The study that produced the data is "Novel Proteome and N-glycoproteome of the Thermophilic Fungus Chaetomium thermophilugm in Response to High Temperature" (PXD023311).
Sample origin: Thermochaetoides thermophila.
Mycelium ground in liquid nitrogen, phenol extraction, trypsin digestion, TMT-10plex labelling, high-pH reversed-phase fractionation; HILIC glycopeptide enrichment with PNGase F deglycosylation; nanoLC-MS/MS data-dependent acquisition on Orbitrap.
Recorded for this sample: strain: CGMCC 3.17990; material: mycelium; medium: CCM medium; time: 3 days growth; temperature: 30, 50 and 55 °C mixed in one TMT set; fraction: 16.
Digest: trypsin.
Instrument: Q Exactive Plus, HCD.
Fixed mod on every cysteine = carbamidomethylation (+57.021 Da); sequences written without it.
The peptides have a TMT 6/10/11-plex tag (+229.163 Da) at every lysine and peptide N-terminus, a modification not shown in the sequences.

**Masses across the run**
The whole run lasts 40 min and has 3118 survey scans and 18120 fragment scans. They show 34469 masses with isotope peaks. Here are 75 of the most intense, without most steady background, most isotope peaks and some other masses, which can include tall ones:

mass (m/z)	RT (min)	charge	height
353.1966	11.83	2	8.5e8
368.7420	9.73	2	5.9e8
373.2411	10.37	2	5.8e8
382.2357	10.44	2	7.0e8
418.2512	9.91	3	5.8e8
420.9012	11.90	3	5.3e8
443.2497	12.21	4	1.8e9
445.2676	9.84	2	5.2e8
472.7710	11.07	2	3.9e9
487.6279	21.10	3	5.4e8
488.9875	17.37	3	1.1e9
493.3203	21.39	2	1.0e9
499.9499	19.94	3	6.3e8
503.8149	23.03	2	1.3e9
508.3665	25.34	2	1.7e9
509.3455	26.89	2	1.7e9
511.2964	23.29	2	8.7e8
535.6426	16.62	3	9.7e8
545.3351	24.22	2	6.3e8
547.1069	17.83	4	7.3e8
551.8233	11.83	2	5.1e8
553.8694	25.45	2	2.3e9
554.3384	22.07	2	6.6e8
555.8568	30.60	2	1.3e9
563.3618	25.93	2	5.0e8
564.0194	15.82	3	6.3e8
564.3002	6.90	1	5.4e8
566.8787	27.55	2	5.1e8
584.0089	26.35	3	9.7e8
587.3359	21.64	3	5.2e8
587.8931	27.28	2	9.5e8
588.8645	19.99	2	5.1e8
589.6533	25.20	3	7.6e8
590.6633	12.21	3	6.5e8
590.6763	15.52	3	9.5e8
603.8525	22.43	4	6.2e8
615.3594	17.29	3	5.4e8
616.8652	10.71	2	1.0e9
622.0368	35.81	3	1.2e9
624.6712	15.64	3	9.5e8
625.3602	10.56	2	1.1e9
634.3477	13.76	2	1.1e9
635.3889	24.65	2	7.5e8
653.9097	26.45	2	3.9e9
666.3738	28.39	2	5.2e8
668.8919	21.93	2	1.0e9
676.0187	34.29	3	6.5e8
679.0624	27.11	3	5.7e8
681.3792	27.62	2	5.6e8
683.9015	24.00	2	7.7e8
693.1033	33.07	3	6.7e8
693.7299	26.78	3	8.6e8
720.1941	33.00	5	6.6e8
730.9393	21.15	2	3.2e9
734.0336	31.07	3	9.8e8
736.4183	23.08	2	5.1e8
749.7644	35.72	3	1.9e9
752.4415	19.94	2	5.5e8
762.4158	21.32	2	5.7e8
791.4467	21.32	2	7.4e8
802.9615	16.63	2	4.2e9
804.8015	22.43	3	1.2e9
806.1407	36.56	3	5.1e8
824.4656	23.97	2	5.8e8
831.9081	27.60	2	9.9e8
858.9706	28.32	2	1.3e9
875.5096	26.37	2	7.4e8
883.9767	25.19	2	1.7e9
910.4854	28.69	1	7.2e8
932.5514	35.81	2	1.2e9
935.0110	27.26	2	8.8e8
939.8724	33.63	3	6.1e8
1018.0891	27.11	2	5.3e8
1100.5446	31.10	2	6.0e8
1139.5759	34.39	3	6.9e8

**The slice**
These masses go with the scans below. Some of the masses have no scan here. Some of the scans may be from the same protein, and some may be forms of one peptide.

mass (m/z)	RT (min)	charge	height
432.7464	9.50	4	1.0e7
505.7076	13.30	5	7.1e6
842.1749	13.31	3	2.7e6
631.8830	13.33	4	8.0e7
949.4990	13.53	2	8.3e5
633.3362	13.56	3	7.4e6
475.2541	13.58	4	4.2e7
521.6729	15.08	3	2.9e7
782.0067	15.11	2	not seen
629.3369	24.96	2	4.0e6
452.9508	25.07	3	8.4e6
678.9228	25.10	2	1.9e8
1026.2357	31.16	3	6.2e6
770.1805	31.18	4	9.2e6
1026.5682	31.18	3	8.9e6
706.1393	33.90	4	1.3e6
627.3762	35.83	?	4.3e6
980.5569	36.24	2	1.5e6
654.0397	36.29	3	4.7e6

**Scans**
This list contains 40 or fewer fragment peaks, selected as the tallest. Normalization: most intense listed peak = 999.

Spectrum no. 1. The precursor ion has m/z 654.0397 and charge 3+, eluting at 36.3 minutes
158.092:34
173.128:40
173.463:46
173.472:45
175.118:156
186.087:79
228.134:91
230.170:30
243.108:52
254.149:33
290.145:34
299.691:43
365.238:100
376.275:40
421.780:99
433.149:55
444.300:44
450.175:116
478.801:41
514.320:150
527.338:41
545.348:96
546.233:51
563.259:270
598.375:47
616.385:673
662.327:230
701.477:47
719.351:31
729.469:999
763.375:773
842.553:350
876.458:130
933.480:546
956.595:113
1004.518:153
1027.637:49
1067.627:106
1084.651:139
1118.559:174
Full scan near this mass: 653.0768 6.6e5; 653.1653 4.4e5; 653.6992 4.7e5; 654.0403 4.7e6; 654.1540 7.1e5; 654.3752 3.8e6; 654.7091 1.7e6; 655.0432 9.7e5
Top hit: TITALLNAGITVLCDR [0.99]
Source protein: Thymidylate kinase (CTHT_0050470, G0SD19, Chaetomium thermophilum)
Explained peaks:
- y1 +R, 175.12
- y2 +D, 290.15
- y3 +C, 450.18
- y4 +L, 563.26
- y5 +V, 662.33
- y6 +T, 763.38
- y7 +I, 876.46
- y8 +G, 933.48
- y9 +A, 1004.52
- y10 +N, 1118.56
- b2 +TI, 444.30
- b3 +T, 545.35
- b4 +A, 616.39
- b5 +L, 729.47
- b6 +L, 842.55
- b7 +N, 956.60
- b8 +A, 1027.64
- b9 +G, 1084.65
- y1-NH3, 158.09
- y3-NH3, 433.15
- y4-NH3, 546.23
- b3-H2O, 527.34
- b4-H2O, 598.38
- b9-NH3, 1067.63
- a5, 701.48
- int. NA, 186.09
- int. LN, 228.13
- int. NAG, 243.11
- cleaved tag, 230.17

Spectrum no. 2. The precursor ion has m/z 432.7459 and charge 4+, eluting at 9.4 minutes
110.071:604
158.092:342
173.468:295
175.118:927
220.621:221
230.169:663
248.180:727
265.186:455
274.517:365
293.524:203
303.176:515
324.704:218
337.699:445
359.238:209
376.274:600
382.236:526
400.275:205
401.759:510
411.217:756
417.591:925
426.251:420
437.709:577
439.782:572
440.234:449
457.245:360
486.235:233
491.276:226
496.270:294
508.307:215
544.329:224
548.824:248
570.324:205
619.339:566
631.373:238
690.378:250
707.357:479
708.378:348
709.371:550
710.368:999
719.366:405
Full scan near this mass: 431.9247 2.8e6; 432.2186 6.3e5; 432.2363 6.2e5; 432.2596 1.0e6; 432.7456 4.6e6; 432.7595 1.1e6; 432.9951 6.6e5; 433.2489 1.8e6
Top hit: KPHGMSGSELAR [0.99]
Source protein: Small EDRK-rich factor-like N-terminal domain-containing protein (CTHT_0008440, G0S020, Chaetomium thermophilum)
Explained peaks:
- y1 +R, 175.12
- y3 +LA, 359.24
- y7, 719.37
- b3+++ +KPH, 274.52
- b4++ +G, 439.78
- b4+++, 293.52
- b6++ +MS, 548.82
- b9+++ +GSE, 457.25
- y1-NH3, 158.09
- H immonium, 110.07
- cleaved tag, 230.17

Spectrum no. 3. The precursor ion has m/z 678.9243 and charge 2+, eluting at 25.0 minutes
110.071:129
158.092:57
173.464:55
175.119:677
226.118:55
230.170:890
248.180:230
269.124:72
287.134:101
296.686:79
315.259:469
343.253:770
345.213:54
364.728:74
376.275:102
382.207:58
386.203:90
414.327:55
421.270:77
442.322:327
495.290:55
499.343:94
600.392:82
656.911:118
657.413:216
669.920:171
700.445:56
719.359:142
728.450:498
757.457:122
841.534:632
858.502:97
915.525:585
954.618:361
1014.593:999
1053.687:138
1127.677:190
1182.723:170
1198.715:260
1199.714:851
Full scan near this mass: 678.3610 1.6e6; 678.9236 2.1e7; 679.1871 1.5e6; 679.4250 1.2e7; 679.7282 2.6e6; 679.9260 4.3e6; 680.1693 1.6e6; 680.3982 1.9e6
Top hit: IVGTGALLVER [0.99]
Source protein: Glucosamine 6-phosphate N-acetyltransferase (CTHT_0011460, G0S0W3, Chaetomium thermophilum)
Explained peaks:
- y1 +R, 175.12
- y7, 757.46
- y8 +T, 858.50
- y9 +G, 915.53
- y10 +V, 1014.59
- b1 +I, 343.25
- b2 +V, 442.32
- b3 +G, 499.34
- b4 +T, 600.39
- b5 +G, 657.41
- b6 +A, 728.45
- b7 +L, 841.53
- b8 +L, 954.62
- b9 +V, 1053.69
- b10 +E, 1182.72
- y1-NH3, 158.09
- y2-NH3, 287.13
- y3-NH3, 386.20
- a1, 315.26
- a2, 414.33
- precursor-H2O++, 669.92
- cleaved tag, 230.17

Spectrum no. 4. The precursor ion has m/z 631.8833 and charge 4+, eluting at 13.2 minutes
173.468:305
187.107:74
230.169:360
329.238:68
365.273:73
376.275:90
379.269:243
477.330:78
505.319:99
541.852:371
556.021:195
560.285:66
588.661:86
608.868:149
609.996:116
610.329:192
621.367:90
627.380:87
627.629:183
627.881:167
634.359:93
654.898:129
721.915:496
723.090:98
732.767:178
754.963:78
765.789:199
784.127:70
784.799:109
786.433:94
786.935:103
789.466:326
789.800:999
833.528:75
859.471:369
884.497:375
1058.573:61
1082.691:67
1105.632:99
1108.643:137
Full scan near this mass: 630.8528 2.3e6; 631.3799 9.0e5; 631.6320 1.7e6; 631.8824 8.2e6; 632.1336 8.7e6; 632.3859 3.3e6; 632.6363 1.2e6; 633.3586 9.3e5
Top hit: VAKPVEPEKPQEEK [0.99]
Source protein: Pyruvate dehydrogenase complex protein X component, mitochondrial (CTHT_0025050, G0S5Q0, Chaetomium thermophilum)
Explained peaks:
- y1 +K, 376.28
- y2 +E, 505.32
- y3 +E, 634.36
- y5 +PQ, 859.47
- y6++ +K, 608.87
- y8++ +PE, 721.92
- y9++ +E, 786.43
- y11++ +PV, 884.50
- y13+++ +AK, 732.77
- b1 +V, 329.24
- b3++ +AK, 379.27
- b5++ +PV, 477.33
- b6 +E, 1082.69
- b6++, 541.85
- b8++ +PE, 654.90
- b9++ +K, 833.53
- b9+++, 556.02
- precursor-H2O++++, 627.38
- precursor-NH3++++, 627.63
- cleaved tag, 230.17
- precursor-NH3++++ M+1, 627.88
- y9++ M+1, 786.94

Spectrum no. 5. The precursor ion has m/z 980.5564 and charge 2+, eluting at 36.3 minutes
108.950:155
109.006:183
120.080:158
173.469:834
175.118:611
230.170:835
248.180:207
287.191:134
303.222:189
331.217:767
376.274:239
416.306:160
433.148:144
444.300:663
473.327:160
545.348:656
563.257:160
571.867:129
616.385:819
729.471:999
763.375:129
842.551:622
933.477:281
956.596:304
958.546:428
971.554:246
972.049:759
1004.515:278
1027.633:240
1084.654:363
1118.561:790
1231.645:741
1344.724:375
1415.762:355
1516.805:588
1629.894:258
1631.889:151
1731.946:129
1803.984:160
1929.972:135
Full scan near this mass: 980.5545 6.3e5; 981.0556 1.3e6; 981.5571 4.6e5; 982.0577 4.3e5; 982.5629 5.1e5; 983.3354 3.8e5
The same neutral mass as scan 1, in a different charge state and at about the same time. Recurring here: that scan's b8, b9, y1, y4, y6, y8, y9 and y10.
Top hit: TITALLNAGITVLCDR [0.99]
Source protein: Thymidylate kinase (CTHT_0050470, G0SD19, Chaetomium thermophilum)
Explained peaks:
- y1 +R, 175.12
- y4 +LCD, 563.26
- y6 +TV, 763.38
- y8 +GI, 933.48
- y9 +A, 1004.52
- y10 +N, 1118.56
- y11 +L, 1231.65
- y12 +L, 1344.72
- y13 +A, 1415.76
- y14 +T, 1516.81
- y15 +I, 1629.89
- b1 +T, 331.22
- b2 +I, 444.30
- b3 +T, 545.35
- b4 +A, 616.39
- b5 +L, 729.47
- b6 +L, 842.55
- b7 +N, 956.60
- b8 +A, 1027.63
- b9 +G, 1084.65
- y3-NH3, 433.15
- a1, 303.22
- a2, 416.31
- precursor-H2O++, 971.55
- precursor-NH3++, 972.05
- cleaved tag, 230.17

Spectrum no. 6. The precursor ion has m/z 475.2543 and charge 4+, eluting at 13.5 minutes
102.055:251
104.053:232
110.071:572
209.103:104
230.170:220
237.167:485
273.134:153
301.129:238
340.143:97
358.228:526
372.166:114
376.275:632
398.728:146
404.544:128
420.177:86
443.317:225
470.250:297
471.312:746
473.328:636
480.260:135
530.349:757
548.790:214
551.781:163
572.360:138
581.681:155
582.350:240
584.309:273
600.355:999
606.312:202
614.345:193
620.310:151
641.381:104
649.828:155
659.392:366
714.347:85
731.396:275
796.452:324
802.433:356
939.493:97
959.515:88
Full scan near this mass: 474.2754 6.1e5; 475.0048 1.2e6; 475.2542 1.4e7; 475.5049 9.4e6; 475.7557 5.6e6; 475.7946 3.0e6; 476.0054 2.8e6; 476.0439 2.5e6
Top hit: AGLEMAHYHEGPK [0.99]
Source protein: Glucosamine 6-phosphate N-acetyltransferase (CTHT_0011460, G0S0W3, Chaetomium thermophilum)
Explained peaks:
- y1 +K, 376.28
- y2 +P, 473.33
- y2++, 237.17
- y3 +G, 530.35
- y4 +E, 659.39
- y5 +H, 796.45
- y5++, 398.73
- y6 +Y, 959.52
- y6++, 480.26
- y7++ +H, 548.79
- y8++ +A, 584.31
- y9++ +M, 649.83
- y10++ +E, 714.35
- b2 +AG, 358.23
- b3 +L, 471.31
- b4 +E, 600.36
- b5 +M, 731.40
- b6 +A, 802.43
- b7 +H, 939.49
- b7++, 470.25
- b8++ +Y, 551.78
- b9++ +H, 620.31
- y4-H2O, 641.38
- b4-H2O, 582.35
- a3, 443.32
- a4, 572.36
- int. AH, 209.10
- int. HY-CO, 273.13
- int. HY, 301.13
- int. MAH, 340.14
- int. AHY, 372.17
- E immonium, 102.06
- M immonium, 104.05
- H immonium, 110.07
- cleaved tag, 230.17

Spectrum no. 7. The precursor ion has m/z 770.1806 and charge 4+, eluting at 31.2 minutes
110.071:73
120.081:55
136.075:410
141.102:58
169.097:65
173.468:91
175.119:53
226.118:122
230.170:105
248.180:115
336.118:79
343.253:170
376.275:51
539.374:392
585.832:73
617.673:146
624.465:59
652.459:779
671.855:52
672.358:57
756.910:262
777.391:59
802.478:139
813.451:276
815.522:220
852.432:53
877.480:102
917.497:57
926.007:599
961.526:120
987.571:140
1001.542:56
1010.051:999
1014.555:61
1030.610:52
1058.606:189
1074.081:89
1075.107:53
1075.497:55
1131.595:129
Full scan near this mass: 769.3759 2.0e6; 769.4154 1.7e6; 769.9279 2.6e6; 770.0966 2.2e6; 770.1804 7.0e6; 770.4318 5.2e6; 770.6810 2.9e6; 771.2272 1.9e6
Top hit: LPVLYN[+0.9840]GAPAPQLGLGDRPDSLAIVSGR picked at isotope +1 [0.90]
Source protein: Putative GTP binding protein (CTHT_0012160, G0S131, Chaetomium thermophilum)
Explained peaks:
- y1 +R, 175.12
- y8, 802.48
- y9 +D, 917.50
- y10 +P, 1014.56
- y11++ +R, 585.83
- y13++ +GD, 671.86
- y15++ +GL, 756.91
- y16++ +L, 813.45
- y17++ +Q, 877.48
- y18++ +P, 926.01
- y18+++, 617.67
- y19++ +A, 961.53
- y20++ +P, 1010.05
- y22++ +GA, 1074.08
- y23++ +N[+0.9840], 1131.60
- b1 +L, 343.25
- b3 +PV, 539.37
- b4 +L, 652.46
- b5 +Y, 815.52
- b7 +N[+0.9840]G, 987.57
- b8 +A, 1058.61
- y20-NH3++, 1001.54
- a4, 624.47
- a8, 1030.61
- int. AP-CO, 141.10
- int. AP, 169.10
- int. PQ, 226.12
- int. YN[+0.9840]G, 336.12
- Y immonium, 136.08
- cleaved tag, 230.17
- y13++ M+1, 672.36

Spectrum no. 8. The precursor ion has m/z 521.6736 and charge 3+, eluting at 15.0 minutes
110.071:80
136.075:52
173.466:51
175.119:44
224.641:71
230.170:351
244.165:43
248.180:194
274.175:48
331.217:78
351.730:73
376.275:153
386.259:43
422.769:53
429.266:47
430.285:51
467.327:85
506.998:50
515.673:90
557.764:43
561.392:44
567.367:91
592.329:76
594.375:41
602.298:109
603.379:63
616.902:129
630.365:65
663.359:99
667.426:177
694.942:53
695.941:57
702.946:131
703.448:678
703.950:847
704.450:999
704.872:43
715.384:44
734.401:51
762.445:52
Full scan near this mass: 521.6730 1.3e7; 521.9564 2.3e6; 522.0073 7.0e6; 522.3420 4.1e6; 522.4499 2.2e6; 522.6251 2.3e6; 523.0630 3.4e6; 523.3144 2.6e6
Top hit: TVAESLKK [0.90]
Source protein: Putative GTP binding protein (CTHT_0012160, G0S131, Chaetomium thermophilum)
Explained peaks:
- y1 +K, 376.28
- y4++ +SLK, 467.33
- y6++ +AE, 567.37
- y7++ +V, 616.90
- b1 +T, 331.22
- b2 +V, 430.29
- b4 +AE, 630.37
- b7++ +SLK, 594.38
- precursor-H2O+++, 515.67
- cleaved tag, 230.17

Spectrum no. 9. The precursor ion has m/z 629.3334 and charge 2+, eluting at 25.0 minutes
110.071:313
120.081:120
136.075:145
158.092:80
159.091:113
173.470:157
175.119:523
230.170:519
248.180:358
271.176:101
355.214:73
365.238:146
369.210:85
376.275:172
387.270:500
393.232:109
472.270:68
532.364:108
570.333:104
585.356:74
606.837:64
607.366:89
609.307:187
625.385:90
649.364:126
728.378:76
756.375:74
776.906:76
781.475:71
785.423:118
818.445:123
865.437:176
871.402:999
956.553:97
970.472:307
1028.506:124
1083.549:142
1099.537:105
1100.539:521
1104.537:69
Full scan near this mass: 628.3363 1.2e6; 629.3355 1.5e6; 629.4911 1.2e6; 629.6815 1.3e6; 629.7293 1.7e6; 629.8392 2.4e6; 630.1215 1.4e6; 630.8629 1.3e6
Top hit: YSEFDVLR [0.99]
Source protein: Endosomal/vacuolar adapter protein YPT35 (CTHT_0056500, G0SCA2, Chaetomium thermophilum)
Explained peaks:
- y1 +R, 175.12
- y3 +VL, 387.27
- y5 +FD, 649.36
- y7 +SE, 865.44
- b1 +Y, 393.23
- b3 +SE, 609.31
- b4 +F, 756.38
- b5 +D, 871.40
- b6 +V, 970.47
- b7 +L, 1083.55
- y1-NH3, 158.09
- y2-NH3, 271.18
- a1, 365.24
- a4, 728.38
- F immonium, 120.08
- Y immonium, 136.08
- cleaved tag, 230.17

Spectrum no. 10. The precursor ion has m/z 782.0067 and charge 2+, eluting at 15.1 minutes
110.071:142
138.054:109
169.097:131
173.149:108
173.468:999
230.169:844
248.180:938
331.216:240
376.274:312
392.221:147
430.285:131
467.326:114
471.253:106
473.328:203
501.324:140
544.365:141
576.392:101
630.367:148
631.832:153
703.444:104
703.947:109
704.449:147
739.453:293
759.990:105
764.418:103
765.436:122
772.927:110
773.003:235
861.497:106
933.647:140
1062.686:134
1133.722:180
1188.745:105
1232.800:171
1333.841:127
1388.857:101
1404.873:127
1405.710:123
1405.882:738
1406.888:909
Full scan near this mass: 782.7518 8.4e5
Same neutral mass as scan 8, at another charge and at about the same time. The peaks in common include scan 8's b1, b2, b4, y1 and y4++.
Top hit: TVAESLKK [0.99]
Source protein: Putative GTP binding protein (CTHT_0012160, G0S131, Chaetomium thermophilum)
Explained peaks:
- y1 +K, 376.27
- y4 +SLK, 933.65
- y4++, 467.33
- y5 +E, 1062.69
- y6 +A, 1133.72
- y7 +V, 1232.80
- b1 +T, 331.22
- b2 +V, 430.29
- b3 +A, 501.32
- b4 +E, 630.37
- a3, 473.33
- precursor-H2O++, 773.00
- cleaved tag, 230.17

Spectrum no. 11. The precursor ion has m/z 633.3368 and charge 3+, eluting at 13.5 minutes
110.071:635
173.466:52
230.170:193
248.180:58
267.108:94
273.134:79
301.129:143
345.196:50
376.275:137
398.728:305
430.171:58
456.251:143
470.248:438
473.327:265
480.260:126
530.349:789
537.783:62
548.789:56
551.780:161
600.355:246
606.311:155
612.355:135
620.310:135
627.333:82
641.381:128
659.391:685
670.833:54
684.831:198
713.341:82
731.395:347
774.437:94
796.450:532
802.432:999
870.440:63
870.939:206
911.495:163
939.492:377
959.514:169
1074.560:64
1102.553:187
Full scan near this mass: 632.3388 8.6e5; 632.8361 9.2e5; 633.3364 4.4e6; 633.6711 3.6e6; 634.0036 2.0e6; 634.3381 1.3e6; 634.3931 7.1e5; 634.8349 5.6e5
Same neutral mass as scan 6, at another charge and at about the same time. Recurring here: that scan's y2, y3, y4, y5, y5++, y6, y6++ and y7++.
Top hit: AGLEMAHYHEGPK [0.99]
Source protein: Glucosamine 6-phosphate N-acetyltransferase (CTHT_0011460, G0S0W3, Chaetomium thermophilum)
Explained peaks:
- y1 +K, 376.28
- y2 +P, 473.33
- y3 +G, 530.35
- y4 +E, 659.39
- y5 +H, 796.45
- y5++, 398.73
- y6 +Y, 959.51
- y6++, 480.26
- y7++ +H, 548.79
- b4, 600.36
- b5 +M, 731.40
- b6 +A, 802.43
- b7 +H, 939.49
- b7++, 470.25
- b8 +Y, 1102.55
- b8++, 551.78
- b9++ +H, 620.31
- b10++ +E, 684.83
- b11++ +G, 713.34
- y4-H2O, 641.38
- a6, 774.44
- a7, 911.50
- a8, 1074.56
- precursor-H2O+++, 627.33
- int. HE, 267.11
- int. HY-CO, 273.13
- int. HY, 301.13
- int. YHE, 430.17
- H immonium, 110.07
- cleaved tag, 230.17

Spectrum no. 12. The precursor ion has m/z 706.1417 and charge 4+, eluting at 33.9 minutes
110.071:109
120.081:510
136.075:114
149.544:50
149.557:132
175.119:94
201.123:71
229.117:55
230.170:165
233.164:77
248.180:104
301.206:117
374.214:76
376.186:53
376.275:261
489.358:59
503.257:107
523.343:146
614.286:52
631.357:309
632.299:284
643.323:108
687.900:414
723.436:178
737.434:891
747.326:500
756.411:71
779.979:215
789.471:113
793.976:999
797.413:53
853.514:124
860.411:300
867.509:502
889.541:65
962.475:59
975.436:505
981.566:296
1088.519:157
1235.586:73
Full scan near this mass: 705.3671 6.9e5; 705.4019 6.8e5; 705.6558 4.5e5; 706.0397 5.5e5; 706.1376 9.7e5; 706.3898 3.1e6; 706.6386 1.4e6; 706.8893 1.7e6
Top hit: APEVGLPRPDLVLFLDLDEEQAR [0.90]
Source protein: Thymidylate kinase (CTHT_0050470, G0SD19, Chaetomium thermophilum)
Explained peaks:
- y1 +R, 175.12
- y3 +QA, 374.21
- y4 +E, 503.26
- y5 +E, 632.30
- y6 +D, 747.33
- y7 +L, 860.41
- y8 +D, 975.44
- y9 +L, 1088.52
- y10 +F, 1235.59
- b1 +A, 301.21
- b10++, 631.36
- b11++ +L, 687.90
- b12++ +V, 737.43
- b13++ +L, 793.98
- b14++ +F, 867.51
- b16++ +LD, 981.57
- y5-H2O, 614.29
- int. EV-CO, 201.12
- int. EV, 229.12
- int. FLD, 376.19
- F immonium, 120.08
- cleaved tag, 230.17

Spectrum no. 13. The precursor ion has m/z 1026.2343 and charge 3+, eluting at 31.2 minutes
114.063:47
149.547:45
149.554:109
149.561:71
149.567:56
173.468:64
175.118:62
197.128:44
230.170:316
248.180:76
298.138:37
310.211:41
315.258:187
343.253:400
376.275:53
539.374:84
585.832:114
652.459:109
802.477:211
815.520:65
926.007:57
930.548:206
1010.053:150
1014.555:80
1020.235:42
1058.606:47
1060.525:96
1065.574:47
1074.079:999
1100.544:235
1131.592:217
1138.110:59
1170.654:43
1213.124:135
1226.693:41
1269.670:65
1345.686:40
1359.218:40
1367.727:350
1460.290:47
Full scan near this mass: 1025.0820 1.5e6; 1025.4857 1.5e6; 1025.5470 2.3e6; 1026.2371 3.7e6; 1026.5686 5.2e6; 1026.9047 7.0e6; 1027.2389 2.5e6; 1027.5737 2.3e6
Top hit: LPVLYN[+0.9840]GAPAPQLGLGDRPDSLAIVSGR [0.90]
Source protein: Putative GTP binding protein (CTHT_0012160, G0S131, Chaetomium thermophilum)
Explained peaks:
- y1 +R, 175.12
- y8, 802.48
- y10 +PD, 1014.56
- y11 +R, 1170.65
- y11++, 585.83
- y18++, 926.01
- y20++ +PA, 1010.05
- y22++ +GA, 1074.08
- y23++ +N[+0.9840], 1131.59
- y24++ +Y, 1213.12
- y25++ +L, 1269.67
- y27++ +PV, 1367.73
- b1 +L, 343.25
- b3 +PV, 539.37
- b4 +L, 652.46
- b5 +Y, 815.52
- b6 +N[+0.9840], 930.55
- b8 +GA, 1058.61
- b10 +PA, 1226.69
- b20++, 1138.11
- y22-NH3++, 1065.57
- y27-NH3++, 1359.22
- a1, 315.26
- precursor-H2O+++, 1020.24
- int. PV, 197.13
- int. PVL, 310.21
- cleaved tag, 230.17

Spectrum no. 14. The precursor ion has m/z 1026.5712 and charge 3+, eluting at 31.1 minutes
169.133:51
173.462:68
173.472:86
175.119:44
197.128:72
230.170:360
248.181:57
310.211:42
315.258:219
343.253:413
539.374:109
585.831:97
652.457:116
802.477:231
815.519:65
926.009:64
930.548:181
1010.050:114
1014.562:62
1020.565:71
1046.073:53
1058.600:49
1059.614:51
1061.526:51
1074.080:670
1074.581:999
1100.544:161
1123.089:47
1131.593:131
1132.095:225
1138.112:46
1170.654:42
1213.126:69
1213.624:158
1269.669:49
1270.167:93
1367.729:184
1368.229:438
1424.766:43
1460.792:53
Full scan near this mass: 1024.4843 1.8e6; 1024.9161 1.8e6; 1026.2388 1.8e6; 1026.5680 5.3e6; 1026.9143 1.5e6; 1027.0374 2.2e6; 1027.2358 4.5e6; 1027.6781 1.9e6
Top hit: LPVLYN[+0.9840]GAPAPQLGLGDRPDSLAIVSGR picked at isotope +1 [0.90]
Source protein: Putative GTP binding protein (CTHT_0012160, G0S131, Chaetomium thermophilum)
Explained peaks:
- y1 +R, 175.12
- y8, 802.48
- y10 +PD, 1014.56
- y11 +R, 1170.65
- y11++, 585.83
- y18++, 926.01
- y20++ +PA, 1010.05
- y22++ +GA, 1074.08
- y23++ +N[+0.9840], 1131.59
- y24++ +Y, 1213.13
- y25++ +L, 1269.67
- y27++ +PV, 1367.73
- b1 +L, 343.25
- b3 +PV, 539.37
- b4 +L, 652.46
- b5 +Y, 815.52
- b6 +N[+0.9840], 930.55
- b8 +GA, 1058.60
- b20++, 1138.11
- y23-NH3++, 1123.09
- a1, 315.26
- precursor-NH3+++, 1020.57
- int. PV-CO, 169.13
- int. PV, 197.13
- int. PVL, 310.21
- cleaved tag, 230.17
- y22++ M+1, 1074.58
- y23++ M+1, 1132.10
- y24++ M+1, 1213.62
- y25++ M+1, 1270.17
- y27++ M+1, 1368.23

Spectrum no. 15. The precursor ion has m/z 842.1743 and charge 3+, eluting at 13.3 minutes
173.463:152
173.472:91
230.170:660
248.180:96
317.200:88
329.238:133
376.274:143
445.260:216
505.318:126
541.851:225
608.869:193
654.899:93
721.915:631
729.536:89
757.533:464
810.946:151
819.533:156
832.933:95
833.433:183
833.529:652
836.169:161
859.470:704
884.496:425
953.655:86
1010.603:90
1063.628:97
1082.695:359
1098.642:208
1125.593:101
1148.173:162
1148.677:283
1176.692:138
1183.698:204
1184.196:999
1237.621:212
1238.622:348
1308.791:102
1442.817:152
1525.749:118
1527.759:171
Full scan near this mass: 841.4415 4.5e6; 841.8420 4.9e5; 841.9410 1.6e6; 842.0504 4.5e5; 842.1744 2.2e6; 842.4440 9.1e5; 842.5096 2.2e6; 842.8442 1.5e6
Same neutral mass as scan 4, in a different charge state and at about the same time. Recurring here: that scan's b8++, b9++, y1, y2, y5, y6++, y8++ and y11++.
Top hit: VAKPVEPEKPQEEK [0.99]
Source protein: Pyruvate dehydrogenase complex protein X component, mitochondrial (CTHT_0025050, G0S5Q0, Chaetomium thermophilum)
Explained peaks:
- y1 +K, 376.27
- y2 +E, 505.32
- y5 +PQE, 859.47
- y6++ +K, 608.87
- y8 +PE, 1442.82
- y8++, 721.92
- y11++ +PVE, 884.50
- y13++ +AK, 1098.64
- b1 +V, 329.24
- b3 +AK, 757.53
- b5 +PV, 953.66
- b6 +E, 1082.70
- b6++, 541.85
- b8 +PE, 1308.79
- b8++, 654.90
- b9++ +K, 833.53
- b12++ +PQE, 1010.60
- a3, 729.54
- precursor-H2O+++, 836.17
- cleaved tag, 230.17

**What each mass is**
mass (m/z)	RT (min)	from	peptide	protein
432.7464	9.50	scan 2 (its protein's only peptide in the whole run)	KPHGMSGSELAR	Small EDRK-rich factor-like N-terminal domain-containing protein (G0S020) (rests on one peptide)
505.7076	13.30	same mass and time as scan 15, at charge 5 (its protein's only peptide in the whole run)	VAKPVEPEKPQEEK	CTHT_0025050 (rests on one peptide)
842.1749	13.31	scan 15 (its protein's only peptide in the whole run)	VAKPVEPEKPQEEK	CTHT_0025050 (rests on one peptide)
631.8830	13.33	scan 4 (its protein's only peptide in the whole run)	VAKPVEPEKPQEEK	CTHT_0025050 (rests on one peptide)
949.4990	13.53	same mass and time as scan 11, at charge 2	AGLEMAHYHEGPK	Glucosamine 6-phosphate N-acetyltransferase (G0S0W3)
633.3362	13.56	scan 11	AGLEMAHYHEGPK	Glucosamine 6-phosphate N-acetyltransferase (G0S0W3)
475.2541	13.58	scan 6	AGLEMAHYHEGPK	Glucosamine 6-phosphate N-acetyltransferase (G0S0W3)
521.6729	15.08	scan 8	TVAESLKK	Putative GTP binding protein (G0S131)
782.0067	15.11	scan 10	TVAESLKK	Putative GTP binding protein (G0S131)
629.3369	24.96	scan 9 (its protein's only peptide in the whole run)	YSEFDVLR	Endosomal/vacuolar adapter protein YPT35 (G0SCA2) (rests on one peptide)
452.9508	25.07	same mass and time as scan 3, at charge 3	IVGTGALLVER	Glucosamine 6-phosphate N-acetyltransferase (G0S0W3)
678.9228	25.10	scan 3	IVGTGALLVER	Glucosamine 6-phosphate N-acetyltransferase (G0S0W3)
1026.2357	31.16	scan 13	LPVLYN[+0.9840]GAPAPQLGLGDRPDSLAIVSGR	Putative GTP binding protein (G0S131)
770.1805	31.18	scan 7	LPVLYN[+0.9840]GAPAPQLGLGDRPDSLAIVSGR picked at isotope +1	Putative GTP binding protein (G0S131)
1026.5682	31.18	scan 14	LPVLYN[+0.9840]GAPAPQLGLGDRPDSLAIVSGR picked at isotope +1	Putative GTP binding protein (G0S131)
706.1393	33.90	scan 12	APEVGLPRPDLVLFLDLDEEQAR	Thymidylate kinase (G0SD19)
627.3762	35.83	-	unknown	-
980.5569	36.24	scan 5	TITALLNAGITVLCDR	Thymidylate kinase (G0SD19)
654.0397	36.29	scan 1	TITALLNAGITVLCDR	Thymidylate kinase (G0SD19)

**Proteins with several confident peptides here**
- Scans 1, 5 and 12: 2 peptides of Thymidylate kinase (CTHT_0050470, G0SD19, Chaetomium thermophilum). These scans cover residues 119-134 and 158-180 of its 296 residues.
- Scans 3, 6 and 11: 2 peptides of Glucosamine 6-phosphate N-acetyltransferase (CTHT_0011460, G0S0W3, Chaetomium thermophilum). These scans cover residues 85-95 and 161-173 of its 178 residues.
- Scans 7, 8, 10, 13 and 14: 2 peptides of Putative GTP binding protein (CTHT_0012160, G0S131, Chaetomium thermophilum). These scans cover residues 44-71 and 344-351 of its 525 residues.